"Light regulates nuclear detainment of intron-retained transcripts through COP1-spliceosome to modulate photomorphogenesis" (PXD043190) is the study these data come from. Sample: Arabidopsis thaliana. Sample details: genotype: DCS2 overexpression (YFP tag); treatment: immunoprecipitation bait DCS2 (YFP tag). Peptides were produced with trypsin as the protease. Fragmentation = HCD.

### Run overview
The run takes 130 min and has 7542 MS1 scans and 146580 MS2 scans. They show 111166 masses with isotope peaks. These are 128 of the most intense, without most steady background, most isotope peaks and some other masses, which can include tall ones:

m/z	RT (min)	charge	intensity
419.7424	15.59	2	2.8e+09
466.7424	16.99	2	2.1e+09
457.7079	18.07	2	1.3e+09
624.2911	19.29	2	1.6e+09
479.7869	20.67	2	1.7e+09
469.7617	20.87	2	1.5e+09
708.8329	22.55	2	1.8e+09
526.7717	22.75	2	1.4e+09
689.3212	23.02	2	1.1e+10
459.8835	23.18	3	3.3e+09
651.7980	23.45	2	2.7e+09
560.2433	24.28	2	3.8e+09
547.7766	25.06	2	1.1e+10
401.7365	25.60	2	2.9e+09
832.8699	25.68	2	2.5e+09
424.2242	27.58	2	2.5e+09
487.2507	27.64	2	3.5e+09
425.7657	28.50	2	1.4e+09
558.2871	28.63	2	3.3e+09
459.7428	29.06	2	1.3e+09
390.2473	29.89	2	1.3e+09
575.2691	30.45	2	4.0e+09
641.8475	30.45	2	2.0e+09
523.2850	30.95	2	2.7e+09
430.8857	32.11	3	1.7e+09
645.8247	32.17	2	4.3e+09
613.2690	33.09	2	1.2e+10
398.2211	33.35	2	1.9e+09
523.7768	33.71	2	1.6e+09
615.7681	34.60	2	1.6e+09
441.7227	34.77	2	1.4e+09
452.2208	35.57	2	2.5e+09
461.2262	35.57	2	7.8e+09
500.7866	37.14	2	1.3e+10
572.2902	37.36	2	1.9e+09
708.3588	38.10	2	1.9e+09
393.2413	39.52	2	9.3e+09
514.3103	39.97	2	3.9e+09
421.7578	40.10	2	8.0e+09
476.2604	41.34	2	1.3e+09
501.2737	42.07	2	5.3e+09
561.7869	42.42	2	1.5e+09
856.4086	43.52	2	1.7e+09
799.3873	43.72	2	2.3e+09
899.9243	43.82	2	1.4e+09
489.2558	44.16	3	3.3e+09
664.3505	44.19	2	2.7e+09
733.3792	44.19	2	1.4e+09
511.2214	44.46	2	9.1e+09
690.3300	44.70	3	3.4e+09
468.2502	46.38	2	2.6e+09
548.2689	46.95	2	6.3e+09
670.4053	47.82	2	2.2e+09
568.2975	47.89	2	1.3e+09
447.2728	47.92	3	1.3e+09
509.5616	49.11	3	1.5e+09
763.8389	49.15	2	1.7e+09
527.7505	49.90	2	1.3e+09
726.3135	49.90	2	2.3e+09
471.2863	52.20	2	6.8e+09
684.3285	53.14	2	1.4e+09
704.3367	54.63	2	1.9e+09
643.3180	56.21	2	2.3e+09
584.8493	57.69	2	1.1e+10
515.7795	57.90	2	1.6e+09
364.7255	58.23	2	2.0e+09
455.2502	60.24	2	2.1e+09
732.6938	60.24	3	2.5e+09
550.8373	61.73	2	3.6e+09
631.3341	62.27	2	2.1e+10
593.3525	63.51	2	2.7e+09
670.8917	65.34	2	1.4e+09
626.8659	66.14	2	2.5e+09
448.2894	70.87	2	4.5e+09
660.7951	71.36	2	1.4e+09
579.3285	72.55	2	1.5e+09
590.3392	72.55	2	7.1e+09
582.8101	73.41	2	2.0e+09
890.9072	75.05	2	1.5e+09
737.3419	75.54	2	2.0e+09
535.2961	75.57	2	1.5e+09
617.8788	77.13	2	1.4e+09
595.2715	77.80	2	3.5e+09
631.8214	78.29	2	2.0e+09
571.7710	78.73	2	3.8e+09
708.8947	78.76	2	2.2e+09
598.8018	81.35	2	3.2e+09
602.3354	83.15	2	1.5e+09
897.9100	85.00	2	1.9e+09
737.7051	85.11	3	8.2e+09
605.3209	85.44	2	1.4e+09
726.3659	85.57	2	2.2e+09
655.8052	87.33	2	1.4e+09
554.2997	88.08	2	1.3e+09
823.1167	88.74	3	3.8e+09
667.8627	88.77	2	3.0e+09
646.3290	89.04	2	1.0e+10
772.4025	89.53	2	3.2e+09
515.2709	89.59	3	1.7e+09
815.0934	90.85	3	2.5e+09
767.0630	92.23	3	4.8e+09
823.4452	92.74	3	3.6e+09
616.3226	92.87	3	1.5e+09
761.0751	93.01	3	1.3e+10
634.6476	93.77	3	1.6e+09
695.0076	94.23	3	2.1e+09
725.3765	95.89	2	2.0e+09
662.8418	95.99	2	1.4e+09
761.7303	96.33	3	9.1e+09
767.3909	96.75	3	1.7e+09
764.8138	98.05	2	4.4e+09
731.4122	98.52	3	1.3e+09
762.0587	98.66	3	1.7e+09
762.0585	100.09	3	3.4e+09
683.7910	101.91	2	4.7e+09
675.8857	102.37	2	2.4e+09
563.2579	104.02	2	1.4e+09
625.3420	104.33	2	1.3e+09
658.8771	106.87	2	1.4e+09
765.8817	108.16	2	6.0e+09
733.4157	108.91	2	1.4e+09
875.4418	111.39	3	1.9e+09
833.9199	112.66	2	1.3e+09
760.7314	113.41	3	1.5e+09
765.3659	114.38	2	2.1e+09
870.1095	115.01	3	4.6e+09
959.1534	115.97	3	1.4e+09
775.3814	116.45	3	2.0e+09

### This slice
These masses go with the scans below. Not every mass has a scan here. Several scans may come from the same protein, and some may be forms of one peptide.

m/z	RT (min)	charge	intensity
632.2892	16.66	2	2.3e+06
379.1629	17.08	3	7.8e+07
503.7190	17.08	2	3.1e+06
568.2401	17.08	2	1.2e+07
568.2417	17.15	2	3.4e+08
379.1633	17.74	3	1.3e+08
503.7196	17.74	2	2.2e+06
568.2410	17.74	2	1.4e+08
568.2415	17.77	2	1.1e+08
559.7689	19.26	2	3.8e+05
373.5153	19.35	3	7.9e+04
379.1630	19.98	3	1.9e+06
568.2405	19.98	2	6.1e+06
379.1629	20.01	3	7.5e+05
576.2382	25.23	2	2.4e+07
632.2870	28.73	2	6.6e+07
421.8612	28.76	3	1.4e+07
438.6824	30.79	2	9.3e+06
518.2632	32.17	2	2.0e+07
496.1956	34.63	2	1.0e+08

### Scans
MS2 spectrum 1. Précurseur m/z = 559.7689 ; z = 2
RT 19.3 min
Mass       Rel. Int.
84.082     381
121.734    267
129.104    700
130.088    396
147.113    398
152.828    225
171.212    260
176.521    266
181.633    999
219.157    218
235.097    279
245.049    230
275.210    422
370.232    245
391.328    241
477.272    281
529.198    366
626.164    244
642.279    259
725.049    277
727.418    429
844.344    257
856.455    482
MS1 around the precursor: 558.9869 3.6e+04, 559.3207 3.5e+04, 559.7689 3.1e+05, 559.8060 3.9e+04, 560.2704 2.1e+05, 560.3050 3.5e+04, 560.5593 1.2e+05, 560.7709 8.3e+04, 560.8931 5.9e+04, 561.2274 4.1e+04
Best match: MMEHLSDKK (99%)
From: DEAD-box ATP-dependent RNA helicase 35 (RH35, Q9LU46) (or a close relative)
Peak annotations: y1+ +K = 147.113, y2+ +K = 275.210, y4+ +SD = 477.272, y6+ +HL = 727.418, y7+ +E = 856.455, b4+ = 529.198, b5+ +L = 642.279, b7+ +SD = 844.344, y1-H2O+ = 129.104, y1-NH3+ = 130.088, a2+ = 235.097, immonium K-NH3 = 84.082

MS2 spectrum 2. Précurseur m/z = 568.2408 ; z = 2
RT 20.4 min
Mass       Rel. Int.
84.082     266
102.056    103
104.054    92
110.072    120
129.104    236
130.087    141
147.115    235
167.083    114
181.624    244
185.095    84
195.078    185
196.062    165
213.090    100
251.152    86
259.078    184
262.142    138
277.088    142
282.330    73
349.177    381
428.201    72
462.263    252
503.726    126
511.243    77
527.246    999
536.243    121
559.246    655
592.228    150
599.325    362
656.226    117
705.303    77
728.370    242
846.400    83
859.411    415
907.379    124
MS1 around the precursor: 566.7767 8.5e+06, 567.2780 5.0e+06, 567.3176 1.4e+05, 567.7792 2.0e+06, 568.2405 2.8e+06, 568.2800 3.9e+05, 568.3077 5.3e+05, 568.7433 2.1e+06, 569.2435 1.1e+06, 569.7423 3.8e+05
Best match: EM[Oxidation]MEHLSDK (99%)
From: DEAD-box ATP-dependent RNA helicase 35 (RH35, Q9LU46)
Peak annotations: y1+ +K = 147.115, y2+ +D = 262.142, y3+ +S = 349.177, y4+ +L = 462.263, y5+ +H = 599.325, y6+ +E = 728.370, y7+ +M = 859.411, y8++ +M[Oxidation] = 503.726, b2+ +EM[Oxidation] = 277.088, y1-H2O+ = 129.104, y1-NH3+ = 130.087, b2-CH4SO+ = 213.090, b2-H2O+ = 259.078, b5-H2O+ = 656.226, a1+ = 102.056, prec-H2O++ = 559.246, int HL = 251.152, int MEHL = 511.243, immonium K-NH3 = 84.082, immonium M = 104.054, immonium H = 110.072

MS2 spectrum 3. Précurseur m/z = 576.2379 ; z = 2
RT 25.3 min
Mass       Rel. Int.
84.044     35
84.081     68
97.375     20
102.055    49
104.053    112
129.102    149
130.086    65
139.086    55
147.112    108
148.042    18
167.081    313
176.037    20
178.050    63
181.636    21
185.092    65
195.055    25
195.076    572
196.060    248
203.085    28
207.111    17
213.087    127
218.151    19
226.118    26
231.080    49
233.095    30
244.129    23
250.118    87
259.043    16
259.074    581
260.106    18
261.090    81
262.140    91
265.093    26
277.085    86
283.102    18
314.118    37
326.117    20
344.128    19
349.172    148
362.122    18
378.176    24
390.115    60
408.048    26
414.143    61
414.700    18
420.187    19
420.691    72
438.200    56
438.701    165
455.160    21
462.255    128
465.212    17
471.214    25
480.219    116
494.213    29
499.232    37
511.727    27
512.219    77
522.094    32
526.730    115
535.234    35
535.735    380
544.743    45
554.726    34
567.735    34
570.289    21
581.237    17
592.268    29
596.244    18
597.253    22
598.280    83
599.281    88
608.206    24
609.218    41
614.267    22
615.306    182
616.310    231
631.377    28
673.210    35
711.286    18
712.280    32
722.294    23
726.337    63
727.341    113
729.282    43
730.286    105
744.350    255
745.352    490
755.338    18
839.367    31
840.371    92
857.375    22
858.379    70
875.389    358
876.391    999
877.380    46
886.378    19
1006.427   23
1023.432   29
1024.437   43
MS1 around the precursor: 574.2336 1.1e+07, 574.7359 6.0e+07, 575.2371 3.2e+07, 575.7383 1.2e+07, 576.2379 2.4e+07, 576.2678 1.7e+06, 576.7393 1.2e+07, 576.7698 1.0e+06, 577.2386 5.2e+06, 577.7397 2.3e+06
Compared with scan 2, this peptide measures about 15.99 Da heavier. Shared peaks include that scan's b2+, y1+, y2+, y3+ and y4+. Shifted by that mass: scan 2's y5+ to 615.306, y6+ to 744.350, y7+ to 875.389.
Best match: EM[Oxidation]MEH[Oxidation]LSDK (99%)
From: DEAD-box ATP-dependent RNA helicase 35 (RH35, Q9LU46)
Peak annotations: y1+ +K = 147.112, y2+ +D = 262.140, y3+ +S = 349.172, y4+ +L = 462.255, y5+ +H[Oxidation] = 615.306, y6+ +E = 744.350, y7+ +M = 875.389, y7++ = 438.200, b2+ +EM[Oxidation] = 277.085, y1-H2O+ = 129.102, y1-NH3+ = 130.086, y2-H2O+ = 244.129, y5-NH3+ = 598.280, y6-H2O+ = 726.337, y7-H2O+ = 857.375, b2-CH4SO+ = 213.087, b2-H2O+ = 259.074, b3-CH4SO+ = 344.128, b3-H2O+ = 390.115, a1+ = 102.055, int MEH[Oxidation] = 414.143, immonium E-H2O = 84.044, immonium K-NH3 = 84.081, immonium M = 104.053

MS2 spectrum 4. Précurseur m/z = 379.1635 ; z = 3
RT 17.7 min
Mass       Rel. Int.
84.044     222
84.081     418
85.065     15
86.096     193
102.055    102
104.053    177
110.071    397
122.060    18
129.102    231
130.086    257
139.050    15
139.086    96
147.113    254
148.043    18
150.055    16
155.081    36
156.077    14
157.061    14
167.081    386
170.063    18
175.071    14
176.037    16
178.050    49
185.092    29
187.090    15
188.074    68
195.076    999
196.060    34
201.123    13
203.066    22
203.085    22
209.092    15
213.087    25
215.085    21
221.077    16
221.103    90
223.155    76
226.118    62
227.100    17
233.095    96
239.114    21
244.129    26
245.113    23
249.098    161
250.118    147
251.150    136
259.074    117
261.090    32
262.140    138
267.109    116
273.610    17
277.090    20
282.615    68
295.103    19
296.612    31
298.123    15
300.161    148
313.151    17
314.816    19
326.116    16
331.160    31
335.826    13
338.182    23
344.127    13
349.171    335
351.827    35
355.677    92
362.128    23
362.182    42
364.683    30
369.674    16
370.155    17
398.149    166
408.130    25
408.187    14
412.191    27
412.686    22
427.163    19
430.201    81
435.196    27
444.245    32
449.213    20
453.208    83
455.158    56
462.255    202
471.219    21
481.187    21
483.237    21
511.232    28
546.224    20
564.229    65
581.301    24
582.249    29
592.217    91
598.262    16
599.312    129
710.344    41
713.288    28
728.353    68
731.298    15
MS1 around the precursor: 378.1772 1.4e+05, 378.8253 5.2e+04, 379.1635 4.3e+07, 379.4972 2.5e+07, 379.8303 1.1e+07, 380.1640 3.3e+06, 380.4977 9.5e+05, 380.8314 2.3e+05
Same neutral mass as scan 2, in a different charge state, but 3 min earlier. Shared peaks include that scan's y1+, y2+, y3+, y4+, y5+ and y6+.
Best match: EM[Oxidation]MEHLSDK (95%)
From: DEAD-box ATP-dependent RNA helicase 35 (RH35, Q9LU46)
Peak annotations: y1+ +K = 147.113, y2+ +D = 262.140, y3+ +S = 349.171, y4+ +L = 462.255, y5+ +H = 599.312, y5++ = 300.161, y6+ +E = 728.353, y6++ = 364.683, y7++ +M = 430.201, b3+ +EM[Oxidation]M = 408.130, y1-H2O+ = 129.102, y1-NH3+ = 130.086, y2-H2O+ = 244.129, y2-NH3+ = 245.113, y3-H2O+ = 331.160, y4-H2O+ = 444.245, y5-H2O+ = 581.301, y6-H2O+ = 710.344, y6-H2O++ = 355.677, b2-CH4SO+ = 213.087, b2-H2O+ = 259.074, b3-CH4SO+ = 344.127, a1+ = 102.055, int HLS = 338.182, int MEH = 398.149, int HLSD = 453.208, int MEHL = 511.232, immonium E-H2O = 84.044, immonium K-NH3 = 84.081, immonium L/I = 86.096, immonium M = 104.053, immonium H = 110.071

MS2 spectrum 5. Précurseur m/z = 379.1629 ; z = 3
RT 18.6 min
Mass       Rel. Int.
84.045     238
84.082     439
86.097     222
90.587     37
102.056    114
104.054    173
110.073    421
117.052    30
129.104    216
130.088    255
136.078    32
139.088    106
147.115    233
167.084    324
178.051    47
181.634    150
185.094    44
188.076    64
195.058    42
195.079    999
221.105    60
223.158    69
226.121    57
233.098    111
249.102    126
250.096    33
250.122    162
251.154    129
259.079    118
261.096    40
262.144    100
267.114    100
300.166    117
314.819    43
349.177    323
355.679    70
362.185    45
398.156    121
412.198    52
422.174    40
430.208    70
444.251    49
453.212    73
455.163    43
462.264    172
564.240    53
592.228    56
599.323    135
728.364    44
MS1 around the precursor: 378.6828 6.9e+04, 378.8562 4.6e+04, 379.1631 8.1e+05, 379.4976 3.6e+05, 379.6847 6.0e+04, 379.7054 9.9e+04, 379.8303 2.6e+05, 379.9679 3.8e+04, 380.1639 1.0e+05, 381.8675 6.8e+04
Same neutral mass as scan 2, at another charge, but 2 min earlier. Shared peaks include scan 2's y1+, y2+, y3+, y4+, y5+ and y6+.
Best match: EM[Oxidation]MEHLSDK (95%)
From: DEAD-box ATP-dependent RNA helicase 35 (RH35, Q9LU46)
Peak annotations: y1+ +K = 147.115, y2+ +D = 262.144, y3+ +S = 349.177, y4+ +L = 462.264, y5+ +H = 599.323, y5++ = 300.166, y6+ +E = 728.364, y7++ +M = 430.208, y1-H2O+ = 129.104, y1-NH3+ = 130.088, y4-H2O+ = 444.251, y6-H2O++ = 355.679, b2-H2O+ = 259.079, a1+ = 102.056, int MEH = 398.156, immonium E-H2O = 84.045, immonium K-NH3 = 84.082, immonium L/I = 86.097, immonium M = 104.054, immonium H = 110.073

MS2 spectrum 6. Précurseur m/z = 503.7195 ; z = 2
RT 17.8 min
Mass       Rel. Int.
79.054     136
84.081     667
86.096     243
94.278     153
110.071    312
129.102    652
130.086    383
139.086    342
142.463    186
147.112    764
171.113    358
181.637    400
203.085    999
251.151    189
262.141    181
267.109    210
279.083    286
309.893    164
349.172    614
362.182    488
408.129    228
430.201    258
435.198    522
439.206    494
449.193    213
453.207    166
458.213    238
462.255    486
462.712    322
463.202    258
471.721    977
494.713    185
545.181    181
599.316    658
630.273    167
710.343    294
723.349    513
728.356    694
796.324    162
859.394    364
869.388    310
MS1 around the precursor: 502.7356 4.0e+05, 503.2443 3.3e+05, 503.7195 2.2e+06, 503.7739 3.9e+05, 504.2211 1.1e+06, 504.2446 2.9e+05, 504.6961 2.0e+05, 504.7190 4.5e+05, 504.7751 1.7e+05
Relative to scan 5, the neutral mass is about 129.04 Da lighter. The two peak together, so the shorter may have broken off the longer in the ion source. The peaks in common include scan 5's y1+, y2+, y3+, y4+, y5+, y6+ and y7++.
Best match: M[Oxidation]MEHLSDK (98%)
From: DEAD-box ATP-dependent RNA helicase 35 (RH35, Q9LU46) (or a close relative)
Peak annotations: y1+ +K = 147.112, y2+ +D = 262.141, y3+ +S = 349.172, y4+ +L = 462.255, y5+ +H = 599.316, y6+ +E = 728.356, y7+ +M = 859.394, y7++ = 430.201, b2+ +M[Oxidation]M = 279.083, b3+ +E = 408.129, b4+ +H = 545.181, y1-H2O+ = 129.102, y1-NH3+ = 130.086, y6-H2O+ = 710.343, b7-CH4SO+ = 796.324, prec-CH4SO++ = 471.721, prec-H2O++ = 494.713, int HLSD = 453.207, immonium K-NH3 = 84.081, immonium L/I = 86.096, immonium H = 110.071

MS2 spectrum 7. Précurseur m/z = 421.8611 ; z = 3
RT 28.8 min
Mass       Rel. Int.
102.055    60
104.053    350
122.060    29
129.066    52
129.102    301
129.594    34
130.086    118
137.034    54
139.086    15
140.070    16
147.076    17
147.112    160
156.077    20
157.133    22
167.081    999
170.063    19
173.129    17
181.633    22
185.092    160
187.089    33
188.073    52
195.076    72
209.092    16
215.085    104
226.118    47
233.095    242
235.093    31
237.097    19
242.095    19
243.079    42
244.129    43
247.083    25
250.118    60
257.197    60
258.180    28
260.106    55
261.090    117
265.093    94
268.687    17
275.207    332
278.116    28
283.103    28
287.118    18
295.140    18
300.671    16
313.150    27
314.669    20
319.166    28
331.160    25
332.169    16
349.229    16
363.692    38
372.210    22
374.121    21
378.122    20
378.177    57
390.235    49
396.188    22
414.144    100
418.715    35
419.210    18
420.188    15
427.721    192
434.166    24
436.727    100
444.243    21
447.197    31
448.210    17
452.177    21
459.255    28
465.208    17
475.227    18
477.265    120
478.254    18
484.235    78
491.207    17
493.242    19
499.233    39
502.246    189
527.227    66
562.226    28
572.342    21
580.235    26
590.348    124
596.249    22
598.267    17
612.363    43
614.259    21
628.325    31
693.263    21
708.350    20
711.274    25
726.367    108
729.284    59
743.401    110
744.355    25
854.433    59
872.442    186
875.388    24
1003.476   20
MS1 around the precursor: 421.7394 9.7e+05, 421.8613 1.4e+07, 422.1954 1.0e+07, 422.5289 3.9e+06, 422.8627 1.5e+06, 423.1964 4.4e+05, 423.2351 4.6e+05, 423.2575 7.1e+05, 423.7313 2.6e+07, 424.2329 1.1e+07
Relative to scan 4, the neutral mass is about 128.09 Da heavier. Recurring here: scan 4's y1+. Moved by the same mass: that scan's y2+ to 390.235 (y3+ here), y3+ to 477.265 (y4+ here), y4+ to 590.348 (y5+ here).
Best match: EMMEH[Oxidation]LSDKK (99%)
From: DEAD-box ATP-dependent RNA helicase 35 (RH35, Q9LU46)
Peak annotations: y1+ +K = 147.112, y2+ +K = 275.207, y3+ +D = 390.235, y4+ +S = 477.265, y5+ +L = 590.348, y6+ +H[Oxidation] = 743.401, y6++ = 372.210, y7+ +E = 872.442, y7++ = 436.727, y8+ +M = 1003.476, y8++ = 502.246, b2+ +EM = 261.090, y1-H2O+ = 129.102, y1-NH3+ = 130.086, y2-H2O+ = 257.197, y2-NH3+ = 258.180, y2-NH3++ = 129.594, y4-H2O+ = 459.255, y5-H2O+ = 572.342, y6-NH3++ = 363.692, y7-H2O+ = 854.433, y7-H2O++ = 427.721, y8-H2O++ = 493.242, b2-H2O+ = 243.079, b3-H2O+ = 374.121, a1+ = 102.055, a2+ = 233.095, int DK = 244.129, int EH[Oxidation]-H2O = 265.093, int EH[Oxidation] = 283.103, int SDK-H2O = 313.150, int SDK = 331.160, int EH[Oxidation]L-H2O = 378.177, int EH[Oxidation]L = 396.188, int MEH[Oxidation] = 414.144, int LSDK = 444.243, int MEH[Oxidation]L = 527.227, immonium M = 104.053

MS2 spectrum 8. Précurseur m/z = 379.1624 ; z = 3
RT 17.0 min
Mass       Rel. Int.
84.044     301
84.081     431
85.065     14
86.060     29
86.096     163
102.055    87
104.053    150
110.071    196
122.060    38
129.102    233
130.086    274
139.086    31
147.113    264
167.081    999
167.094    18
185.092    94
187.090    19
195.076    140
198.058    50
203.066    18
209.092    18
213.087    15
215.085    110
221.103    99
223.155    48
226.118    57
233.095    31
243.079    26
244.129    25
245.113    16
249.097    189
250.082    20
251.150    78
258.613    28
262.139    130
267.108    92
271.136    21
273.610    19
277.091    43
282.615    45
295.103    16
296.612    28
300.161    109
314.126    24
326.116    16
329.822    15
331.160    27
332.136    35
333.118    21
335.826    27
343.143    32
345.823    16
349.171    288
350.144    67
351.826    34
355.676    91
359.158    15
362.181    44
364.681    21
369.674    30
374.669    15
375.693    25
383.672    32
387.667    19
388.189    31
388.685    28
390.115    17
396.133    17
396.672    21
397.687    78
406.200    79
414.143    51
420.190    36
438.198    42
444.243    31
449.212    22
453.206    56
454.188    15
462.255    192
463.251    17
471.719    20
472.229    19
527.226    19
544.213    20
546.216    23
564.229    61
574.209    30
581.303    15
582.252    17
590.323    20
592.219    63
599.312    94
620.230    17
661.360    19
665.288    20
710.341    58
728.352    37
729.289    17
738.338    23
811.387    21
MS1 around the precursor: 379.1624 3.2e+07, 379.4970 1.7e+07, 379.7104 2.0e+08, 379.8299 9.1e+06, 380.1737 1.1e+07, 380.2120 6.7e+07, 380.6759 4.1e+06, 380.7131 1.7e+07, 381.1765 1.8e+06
Same precursor as scan 5, but 2 min earlier. A modification may sit on another residue here, which would move the fragments between the two sites. The peaks in common include that scan's y1+, y2+, y3+, y4+, y5+, y5++ and y6+.
Best match: EMM[Oxidation]EHLSDK (98%)
From: DEAD-box ATP-dependent RNA helicase 35 (RH35, Q9LU46)
Peak annotations: y1+ +K = 147.113, y2+ +D = 262.139, y3+ +S = 349.171, y4+ +L = 462.255, y5+ +H = 599.312, y5++ = 300.161, y6+ +E = 728.352, y6++ = 364.681, y7++ +M[Oxidation] = 438.198, y1-H2O+ = 129.102, y1-NH3+ = 130.086, y2-H2O+ = 244.129, y2-NH3+ = 245.113, y3-H2O+ = 331.160, y4-H2O+ = 444.243, y5-H2O+ = 581.303, y6-H2O+ = 710.341, y6-H2O++ = 355.676, y7-CH4SO+ = 811.387, y7-CH4SO++ = 406.200, b2-H2O+ = 243.079, b3-H2O+ = 390.115, a1+ = 102.055, a2+ = 233.095, int M[Oxidation]EH-H2O = 396.133, int M[Oxidation]EH = 414.143, int HLSD = 453.206, int M[Oxidation]EHL = 527.226, immonium E-H2O = 84.044, immonium K-NH3 = 84.081, immonium L/I = 86.096, immonium M = 104.053, immonium H = 110.071

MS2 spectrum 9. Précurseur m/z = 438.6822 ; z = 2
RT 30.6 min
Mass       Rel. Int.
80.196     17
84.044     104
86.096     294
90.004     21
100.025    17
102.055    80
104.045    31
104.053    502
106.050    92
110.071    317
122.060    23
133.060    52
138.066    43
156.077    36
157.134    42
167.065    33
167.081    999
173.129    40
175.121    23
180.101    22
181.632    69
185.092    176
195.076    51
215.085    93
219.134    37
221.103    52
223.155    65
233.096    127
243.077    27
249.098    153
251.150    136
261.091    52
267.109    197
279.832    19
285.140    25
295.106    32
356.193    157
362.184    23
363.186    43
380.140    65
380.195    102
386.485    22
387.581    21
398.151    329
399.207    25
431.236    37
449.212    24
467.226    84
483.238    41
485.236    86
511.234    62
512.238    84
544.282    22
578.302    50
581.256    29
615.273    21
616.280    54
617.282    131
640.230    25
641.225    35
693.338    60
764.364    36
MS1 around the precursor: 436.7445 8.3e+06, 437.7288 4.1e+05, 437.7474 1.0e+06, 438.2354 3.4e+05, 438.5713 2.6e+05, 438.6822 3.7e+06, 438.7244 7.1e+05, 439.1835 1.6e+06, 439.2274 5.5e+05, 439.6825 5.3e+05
Against scan 7, the neutral mass is about 387.21 Da lighter. The peaks in common include that scan's b2+. Shifted by that mass: that scan's y6+ to 356.193 (y3+ here), y7+ to 485.236 (y4+ here).
Best match: EMMEHLS (80%) / something unlisted (20%)
From: DEAD-box ATP-dependent RNA helicase 35 (RH35, Q9LU46), if the peptide is right
Peak annotations: y1+ +S = 106.050, y2+ +L = 219.134, y3+ +H = 356.193, y4+ +E = 485.236, y5+ +M = 616.280, b2+ +EM = 261.091, y4-H2O+ = 467.226, b2-H2O+ = 243.077, b5-H2O+ = 640.230, a1+ = 102.055, a2+ = 233.096, int EHL-H2O = 362.184, int MEH-H2O = 380.140, int EHL = 380.195, int MEH = 398.151, int MEHL = 511.234, immonium E-H2O = 84.044, immonium L/I = 86.096, immonium M = 104.053, immonium H = 110.071

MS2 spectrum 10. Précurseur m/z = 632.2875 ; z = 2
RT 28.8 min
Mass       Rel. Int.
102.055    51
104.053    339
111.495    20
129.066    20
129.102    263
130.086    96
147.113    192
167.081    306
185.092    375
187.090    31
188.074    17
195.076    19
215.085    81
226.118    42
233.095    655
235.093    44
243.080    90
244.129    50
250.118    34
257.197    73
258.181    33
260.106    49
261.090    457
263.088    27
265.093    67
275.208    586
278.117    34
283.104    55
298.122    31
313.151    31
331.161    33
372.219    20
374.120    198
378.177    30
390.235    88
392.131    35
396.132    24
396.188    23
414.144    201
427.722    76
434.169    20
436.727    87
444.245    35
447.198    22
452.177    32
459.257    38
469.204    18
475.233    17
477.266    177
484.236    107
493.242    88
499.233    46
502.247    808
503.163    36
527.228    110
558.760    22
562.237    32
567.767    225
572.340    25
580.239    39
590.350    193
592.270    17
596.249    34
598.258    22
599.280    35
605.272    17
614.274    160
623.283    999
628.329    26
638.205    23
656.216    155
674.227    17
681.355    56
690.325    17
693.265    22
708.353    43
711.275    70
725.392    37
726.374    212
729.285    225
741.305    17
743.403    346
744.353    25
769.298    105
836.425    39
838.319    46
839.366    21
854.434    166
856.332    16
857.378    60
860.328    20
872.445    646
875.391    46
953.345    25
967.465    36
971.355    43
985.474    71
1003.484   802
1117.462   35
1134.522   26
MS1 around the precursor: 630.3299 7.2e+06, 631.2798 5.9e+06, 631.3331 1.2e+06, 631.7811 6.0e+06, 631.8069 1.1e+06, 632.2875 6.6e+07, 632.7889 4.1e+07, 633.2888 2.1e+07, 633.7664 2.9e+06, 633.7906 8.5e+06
The same neutral mass as scan 7, in a different charge state and at about the same time. Shared peaks include that scan's y3+, y4+, y5+, y6+, y7+, y7++, y8+ and y8++.
Best match: EMMEH[Oxidation]LSDKK (99%)
From: DEAD-box ATP-dependent RNA helicase 35 (RH35, Q9LU46)
Peak annotations: y1+ +K = 147.113, y2+ +K = 275.208, y3+ +D = 390.235, y4+ +S = 477.266, y5+ +L = 590.350, y6+ +H[Oxidation] = 743.403, y7+ +E = 872.445, y7++ = 436.727, y8+ +M = 1003.484, y8++ = 502.247, y9+ +M = 1134.522, y9++ = 567.767, b2+ +EM = 261.090, b3+ +M = 392.131, b5+ +EH[Oxidation] = 674.227, b9+ = 1117.462, y1-H2O+ = 129.102, y1-NH3+ = 130.086, y2-H2O+ = 257.197, y2-NH3+ = 258.181, y4-H2O+ = 459.257, y5-H2O+ = 572.340, y6-H2O+ = 725.392, y6-NH3+ = 726.374, y7-H2O+ = 854.434, y7-H2O++ = 427.722, y8-H2O+ = 985.474, y8-H2O++ = 493.242, y9-H2O++ = 558.760, b2-H2O+ = 243.080, b3-H2O+ = 374.120, b4-H2O+ = 503.163, b5-H2O+ = 656.216, b6-H2O+ = 769.298, b7-H2O+ = 856.332, b8-H2O+ = 971.355, a1+ = 102.055, a2+ = 233.095, prec-H2O++ = 623.283, int MM-CO = 235.093, int DK = 244.129, int MM = 263.088, int EH[Oxidation]-H2O = 265.093, int EH[Oxidation] = 283.104, int SDK-H2O = 313.151, int SDK = 331.161, int EH[Oxidation]L-H2O = 378.177, int MEH[Oxidation]-H2O = 396.132, int EH[Oxidation]L = 396.188, int MEH[Oxidation] = 414.144, int LSDK = 444.245, int H[Oxidation]LSD = 469.204, int MEH[Oxidation]L = 527.228, immonium M = 104.053

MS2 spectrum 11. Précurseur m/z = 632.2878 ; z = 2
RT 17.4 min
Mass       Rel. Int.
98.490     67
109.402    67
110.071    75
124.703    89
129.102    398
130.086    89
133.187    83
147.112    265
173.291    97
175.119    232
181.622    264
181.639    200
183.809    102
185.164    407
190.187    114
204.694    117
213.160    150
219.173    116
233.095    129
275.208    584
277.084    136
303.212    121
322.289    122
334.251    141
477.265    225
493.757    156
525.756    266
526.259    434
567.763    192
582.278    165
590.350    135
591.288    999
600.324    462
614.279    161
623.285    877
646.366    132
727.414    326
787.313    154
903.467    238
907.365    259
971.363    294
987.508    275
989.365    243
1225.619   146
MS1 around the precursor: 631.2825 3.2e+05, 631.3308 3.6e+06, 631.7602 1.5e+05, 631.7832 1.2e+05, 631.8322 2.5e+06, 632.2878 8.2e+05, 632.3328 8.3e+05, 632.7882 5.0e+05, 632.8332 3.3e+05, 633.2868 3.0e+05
Same neutral mass as scan 7, at another charge, but 11 min earlier. A modification may sit on another residue here, which would move the fragments between the two sites. The peaks in common include scan 7's y1+, y2+, y4+ and y5+.
Best match: EM[Oxidation]MEHLSDKK (90%) / EMM[Oxidation]EHLSDKK (5%)
The site of the modification is ambiguous.
From: DEAD-box ATP-dependent RNA helicase 35 (RH35, Q9LU46)
Peak annotations for the first candidate: y1+ +K = 147.112, y2+ +K = 275.208, y4+ +SD = 477.265, y5+ +L = 590.350, y6+ +H = 727.414, y8+ +ME = 987.508, y9++ +M[Oxidation] = 567.763, b2+ +EM[Oxidation] = 277.084, b6+ = 787.313, b8+ +SD = 989.365, y1-H2O+ = 129.102, y1-NH3+ = 130.086, b8-H2O+ = 971.363, prec-H2O++ = 623.285, immonium H = 110.071

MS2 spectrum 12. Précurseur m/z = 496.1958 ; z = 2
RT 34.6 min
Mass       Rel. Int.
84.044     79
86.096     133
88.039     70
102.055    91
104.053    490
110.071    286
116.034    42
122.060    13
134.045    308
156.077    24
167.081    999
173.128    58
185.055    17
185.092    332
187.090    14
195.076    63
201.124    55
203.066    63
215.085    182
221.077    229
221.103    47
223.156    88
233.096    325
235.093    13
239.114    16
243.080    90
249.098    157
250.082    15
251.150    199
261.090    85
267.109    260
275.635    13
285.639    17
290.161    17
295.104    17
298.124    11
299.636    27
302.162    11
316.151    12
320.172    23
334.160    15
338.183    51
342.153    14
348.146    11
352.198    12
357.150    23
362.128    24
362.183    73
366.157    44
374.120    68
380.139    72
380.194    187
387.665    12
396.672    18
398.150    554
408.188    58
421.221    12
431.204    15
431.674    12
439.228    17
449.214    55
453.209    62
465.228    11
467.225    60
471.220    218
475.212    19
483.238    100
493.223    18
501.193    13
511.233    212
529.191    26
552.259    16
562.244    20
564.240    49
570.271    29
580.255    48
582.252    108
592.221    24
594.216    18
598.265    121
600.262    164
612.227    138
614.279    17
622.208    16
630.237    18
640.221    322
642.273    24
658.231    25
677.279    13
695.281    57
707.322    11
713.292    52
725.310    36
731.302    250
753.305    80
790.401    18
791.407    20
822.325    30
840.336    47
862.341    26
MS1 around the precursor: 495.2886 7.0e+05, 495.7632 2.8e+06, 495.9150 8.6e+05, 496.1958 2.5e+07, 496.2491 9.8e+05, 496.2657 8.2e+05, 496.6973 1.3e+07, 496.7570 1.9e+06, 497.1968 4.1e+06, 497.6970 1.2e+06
Against scan 10, the neutral mass is about 272.18 Da lighter. Shared peaks include that scan's b2+. Shifted by that mass, divided by the ion's charge: scan 10's y6+ to 471.220 (y4+ here), y7+ to 600.262 (y5+ here), y8+ to 731.302 (y6+ here), y8++ to 366.157 (y6++ here), y9+ to 862.341 (y7+ here).
Best match: EMMEHLSD (99%)
From: DEAD-box ATP-dependent RNA helicase 35 (RH35, Q9LU46)
Peak annotations: y1+ +D = 134.045, y2+ +S = 221.077, y3+ +L = 334.160, y4+ +H = 471.220, y5+ +E = 600.262, y6+ +M = 731.302, y6++ = 366.157, y7+ +M = 862.341, y7++ = 431.674, b2+ +EM = 261.090, b5+ +MEH = 658.231, y1-H2O+ = 116.034, y2-H2O+ = 203.066, y3-H2O+ = 316.151, y4-H2O+ = 453.209, y5-H2O+ = 582.252, y6-H2O+ = 713.292, y6-H2O++ = 357.150, b2-H2O+ = 243.080, b3-H2O+ = 374.120, b5-H2O+ = 640.221, b6-H2O+ = 753.305, b7-H2O+ = 840.336, a1+ = 102.055, a2+ = 233.096, a5+ = 630.237, int LS-CO = 173.128, int LS = 201.124, int HL-CO = 223.156, int EH-CO = 239.114, int EH-H2O = 249.098, int HL = 251.150, int EH = 267.109, int HLS-H2O = 320.172, int HLS = 338.183, int EHL-H2O = 362.183, int MEH-H2O = 380.139, int EHL = 380.194, int MEH = 398.150, int EHLS = 467.225, int MEHL = 511.233, int MMEH = 529.191, immonium E-H2O = 84.044, immonium L/I = 86.096, immonium D = 88.039, immonium M = 104.053, immonium H = 110.071

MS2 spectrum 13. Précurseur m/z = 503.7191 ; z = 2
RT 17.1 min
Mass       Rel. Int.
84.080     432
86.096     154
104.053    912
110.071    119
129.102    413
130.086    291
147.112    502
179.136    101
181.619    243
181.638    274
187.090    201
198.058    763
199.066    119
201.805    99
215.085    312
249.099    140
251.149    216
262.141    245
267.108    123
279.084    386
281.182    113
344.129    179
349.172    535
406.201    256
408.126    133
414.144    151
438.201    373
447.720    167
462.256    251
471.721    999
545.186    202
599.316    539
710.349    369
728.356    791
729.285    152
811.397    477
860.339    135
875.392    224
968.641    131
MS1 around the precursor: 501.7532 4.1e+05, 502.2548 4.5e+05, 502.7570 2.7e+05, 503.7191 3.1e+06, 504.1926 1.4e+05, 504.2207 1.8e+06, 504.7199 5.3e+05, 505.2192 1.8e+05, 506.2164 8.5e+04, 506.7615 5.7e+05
The same precursor as scan 6. A modification may sit on another residue here, which would move the fragments between the two sites. The peaks in common include that scan's b3+, b4+, y1+, y2+, y3+, y4+, y5+ and y6+.
Best match: MM[Oxidation]EHLSDK (98%)
From: DEAD-box ATP-dependent RNA helicase 35 (RH35, Q9LU46) (or a close relative)
Peak annotations: y1+ +K = 147.112, y2+ +D = 262.141, y3+ +S = 349.172, y4+ +L = 462.256, y5+ +H = 599.316, y6+ +E = 728.356, y7+ +M[Oxidation] = 875.392, y7++ = 438.201, b2+ +MM[Oxidation] = 279.084, b3+ +E = 408.126, b4+ +H = 545.186, y1-H2O+ = 129.102, y1-NH3+ = 130.086, y6-H2O+ = 710.349, y7-CH4SO+ = 811.397, y7-CH4SO++ = 406.201, b2-CH4SO+ = 215.085, b3-CH4SO+ = 344.129, prec-CH4SO++ = 471.721, int EH-H2O = 249.099, int HL = 251.149, int EH = 267.108, int M[Oxidation]EH = 414.144, immonium K-NH3 = 84.080, immonium L/I = 86.096, immonium M = 104.053, immonium H = 110.071

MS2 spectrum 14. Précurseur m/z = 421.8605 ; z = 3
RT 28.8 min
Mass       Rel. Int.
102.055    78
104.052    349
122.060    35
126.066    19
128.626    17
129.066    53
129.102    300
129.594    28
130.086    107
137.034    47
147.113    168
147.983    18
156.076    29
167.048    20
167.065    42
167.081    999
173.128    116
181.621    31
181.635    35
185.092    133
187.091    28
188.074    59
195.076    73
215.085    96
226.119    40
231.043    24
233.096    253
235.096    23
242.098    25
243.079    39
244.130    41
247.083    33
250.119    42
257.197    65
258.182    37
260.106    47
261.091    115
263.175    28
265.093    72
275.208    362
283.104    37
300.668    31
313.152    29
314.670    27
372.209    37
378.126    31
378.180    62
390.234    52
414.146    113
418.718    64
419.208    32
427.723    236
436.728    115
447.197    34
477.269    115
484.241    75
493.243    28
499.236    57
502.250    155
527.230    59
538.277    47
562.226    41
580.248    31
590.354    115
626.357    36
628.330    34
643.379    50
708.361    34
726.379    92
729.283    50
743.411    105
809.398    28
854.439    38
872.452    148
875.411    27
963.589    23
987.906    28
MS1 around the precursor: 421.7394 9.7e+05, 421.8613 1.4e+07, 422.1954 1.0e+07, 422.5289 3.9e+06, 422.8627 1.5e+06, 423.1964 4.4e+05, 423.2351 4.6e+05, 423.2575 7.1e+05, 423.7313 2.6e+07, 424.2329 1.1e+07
The same neutral mass as scan 10, in a different charge state and at about the same time. Shared peaks include that scan's y2+, y3+, y4+, y5+, y6+, y7+, y7++ and y8++.
Best match: EMMEH[Oxidation]LSDKK (98%)
From: DEAD-box ATP-dependent RNA helicase 35 (RH35, Q9LU46)
Peak annotations: y1+ +K = 147.113, y2+ +K = 275.208, y3+ +D = 390.234, y4+ +S = 477.269, y5+ +L = 590.354, y6+ +H[Oxidation] = 743.411, y6++ = 372.209, y7+ +E = 872.452, y7++ = 436.728, y8++ +M = 502.250, b2+ +EM = 261.091, y1-H2O+ = 129.102, y1-NH3+ = 130.086, y2-H2O+ = 257.197, y2-NH3+ = 258.182, y2-NH3++ = 129.594, y6-NH3+ = 726.379, y7-H2O+ = 854.439, y7-H2O++ = 427.723, y8-H2O++ = 493.243, b2-H2O+ = 243.079, a1+ = 102.055, a2+ = 233.096, int DK = 244.130, int EH[Oxidation]-H2O = 265.093, int EH[Oxidation] = 283.104, int MEH[Oxidation] = 414.146, int MEH[Oxidation]L = 527.230, immonium M = 104.052

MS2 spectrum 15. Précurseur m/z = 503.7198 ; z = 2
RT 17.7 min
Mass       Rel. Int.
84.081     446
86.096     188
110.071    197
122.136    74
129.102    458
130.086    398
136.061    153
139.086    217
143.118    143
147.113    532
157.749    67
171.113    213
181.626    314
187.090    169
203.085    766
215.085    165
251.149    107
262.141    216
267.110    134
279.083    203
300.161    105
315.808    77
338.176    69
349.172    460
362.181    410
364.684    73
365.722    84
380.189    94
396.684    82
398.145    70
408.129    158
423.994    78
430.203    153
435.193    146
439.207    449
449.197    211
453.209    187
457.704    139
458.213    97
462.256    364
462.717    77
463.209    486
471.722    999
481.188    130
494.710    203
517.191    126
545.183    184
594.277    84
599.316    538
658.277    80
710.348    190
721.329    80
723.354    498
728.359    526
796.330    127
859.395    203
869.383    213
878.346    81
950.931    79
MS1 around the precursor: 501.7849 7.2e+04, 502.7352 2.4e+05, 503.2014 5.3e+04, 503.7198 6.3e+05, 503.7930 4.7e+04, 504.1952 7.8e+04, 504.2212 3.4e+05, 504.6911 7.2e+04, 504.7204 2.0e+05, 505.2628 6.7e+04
Same precursor as scan 6 and at about the same time. Recurring here: that scan's y1+, y2+, y3+, y4+, y5+, y6+, y7+ and y7++.
Best match: M[Oxidation]MEHLSDK (99%)
From: DEAD-box ATP-dependent RNA helicase 35 (RH35, Q9LU46) (or a close relative)
Peak annotations: y1+ +K = 147.113, y2+ +D = 262.141, y3+ +S = 349.172, y4+ +L = 462.256, y5+ +H = 599.316, y5++ = 300.161, y6+ +E = 728.359, y6++ = 364.684, y7+ +M = 859.395, y7++ = 430.203, b2+ +M[Oxidation]M = 279.083, b3+ +E = 408.129, b4+ +H = 545.183, b5+ +L = 658.277, y1-H2O+ = 129.102, y1-NH3+ = 130.086, y6-H2O+ = 710.348, b2-CH4SO+ = 215.085, b4-CH4SO+ = 481.188, b7-CH4SO+ = 796.330, a4+ = 517.191, prec-CH4SO++ = 471.722, prec-H2O++ = 494.710, int HLSD = 453.209, immonium K-NH3 = 84.081, immonium L/I = 86.096, immonium H = 110.071

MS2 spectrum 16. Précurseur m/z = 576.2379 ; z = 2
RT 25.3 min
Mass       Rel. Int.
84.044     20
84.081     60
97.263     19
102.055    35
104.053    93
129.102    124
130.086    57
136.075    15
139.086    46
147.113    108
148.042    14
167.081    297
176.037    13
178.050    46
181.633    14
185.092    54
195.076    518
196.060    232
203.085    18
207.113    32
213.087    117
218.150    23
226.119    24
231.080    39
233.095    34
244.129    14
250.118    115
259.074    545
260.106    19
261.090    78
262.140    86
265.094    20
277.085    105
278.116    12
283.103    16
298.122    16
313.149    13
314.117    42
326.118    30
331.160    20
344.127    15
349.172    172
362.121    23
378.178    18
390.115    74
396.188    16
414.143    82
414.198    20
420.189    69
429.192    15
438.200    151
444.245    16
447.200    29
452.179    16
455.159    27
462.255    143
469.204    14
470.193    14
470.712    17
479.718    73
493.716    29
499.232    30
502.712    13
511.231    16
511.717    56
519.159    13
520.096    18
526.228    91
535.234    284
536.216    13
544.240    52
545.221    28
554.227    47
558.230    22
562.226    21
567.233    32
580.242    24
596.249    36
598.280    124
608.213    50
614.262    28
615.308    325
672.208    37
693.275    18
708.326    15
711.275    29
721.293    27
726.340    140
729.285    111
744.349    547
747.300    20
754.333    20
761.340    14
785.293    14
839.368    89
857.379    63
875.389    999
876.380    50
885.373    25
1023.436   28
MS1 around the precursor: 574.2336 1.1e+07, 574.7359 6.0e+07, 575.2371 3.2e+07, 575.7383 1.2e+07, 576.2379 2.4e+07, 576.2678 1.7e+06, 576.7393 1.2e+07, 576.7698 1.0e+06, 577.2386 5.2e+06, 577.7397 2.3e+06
Same precursor as scan 3 and at about the same time. Shared peaks include that scan's y1+, y2+, y3+, y4+, y5+, y6+, y7+ and y7++.
Best match: EM[Oxidation]MEH[Oxidation]LSDK (99%)
From: DEAD-box ATP-dependent RNA helicase 35 (RH35, Q9LU46)
Peak annotations: y1+ +K = 147.113, y2+ +D = 262.140, y3+ +S = 349.172, y4+ +L = 462.255, y5+ +H[Oxidation] = 615.308, y6+ +E = 744.349, y7+ +M = 875.389, y7++ = 438.200, y8++ +M[Oxidation] = 511.717, b2+ +EM[Oxidation] = 277.085, y1-H2O+ = 129.102, y1-NH3+ = 130.086, y2-H2O+ = 244.129, y3-H2O+ = 331.160, y4-H2O+ = 444.245, y5-NH3+ = 598.280, y6-H2O+ = 726.340, y7-H2O+ = 857.379, y7-H2O++ = 429.192, y8-CH4SO++ = 479.718, y8-H2O++ = 502.712, b2-CH4SO+ = 213.087, b2-H2O+ = 259.074, b3-CH4SO+ = 344.127, b3-H2O+ = 390.115, b4-H2O+ = 519.159, b5-H2O+ = 672.208, b6-H2O+ = 785.293, a1+ = 102.055, prec-CH4SO++ = 544.240, prec-H2O++ = 567.233, int ME-CO = 233.095, int ME = 261.090, int EH[Oxidation]-H2O = 265.094, int EH[Oxidation] = 283.103, int EH[Oxidation]L-H2O = 378.178, int EH[Oxidation]L = 396.188, int MEH[Oxidation] = 414.143, int H[Oxidation]LSD = 469.204, immonium E-H2O = 84.044, immonium K-NH3 = 84.081, immonium M = 104.053

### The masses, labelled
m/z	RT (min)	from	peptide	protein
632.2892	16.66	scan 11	EM[Oxidation]MEHLSDKK (site uncertain)	RH35
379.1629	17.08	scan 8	EMM[Oxidation]EHLSDK	RH35
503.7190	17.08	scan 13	MM[Oxidation]EHLSDK	RH35 (or a close relative)
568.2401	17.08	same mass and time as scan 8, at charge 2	EMM[Oxidation]EHLSDK	RH35
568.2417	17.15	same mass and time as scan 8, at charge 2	EMM[Oxidation]EHLSDK	RH35
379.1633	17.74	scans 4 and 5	EM[Oxidation]MEHLSDK	RH35
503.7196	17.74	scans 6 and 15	M[Oxidation]MEHLSDK	RH35 (or a close relative)
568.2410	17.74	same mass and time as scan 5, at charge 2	EM[Oxidation]MEHLSDK	RH35
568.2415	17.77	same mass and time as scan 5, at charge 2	EM[Oxidation]MEHLSDK	RH35
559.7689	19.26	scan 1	MMEHLSDKK	RH35 (or a close relative)
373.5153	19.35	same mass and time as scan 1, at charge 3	MMEHLSDKK	RH35 (or a close relative)
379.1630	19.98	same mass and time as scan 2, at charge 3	EM[Oxidation]MEHLSDK	RH35
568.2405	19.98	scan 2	EM[Oxidation]MEHLSDK	RH35
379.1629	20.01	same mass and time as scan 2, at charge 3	EM[Oxidation]MEHLSDK	RH35
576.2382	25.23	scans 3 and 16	EM[Oxidation]MEH[Oxidation]LSDK	RH35
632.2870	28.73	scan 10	EMMEH[Oxidation]LSDKK	RH35
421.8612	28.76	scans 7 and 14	EMMEH[Oxidation]LSDKK	RH35
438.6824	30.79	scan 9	EMMEHLS (uncertain)	RH35, if the peptide is right
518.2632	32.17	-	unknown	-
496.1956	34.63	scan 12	EMMEHLSD	RH35

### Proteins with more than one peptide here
- Scans 1, 2, 3, 4, 5, 6, 7, 8, 10, 11, 12, 13, 14, 15 and 16: 5 peptides of DEAD-box ATP-dependent RNA helicase 35 (RH35, Q9LU46). These scans cover residues 80-89 of its 591 residues. 2 of the peptides could also come from a close relative. Scan 9 may belong here too.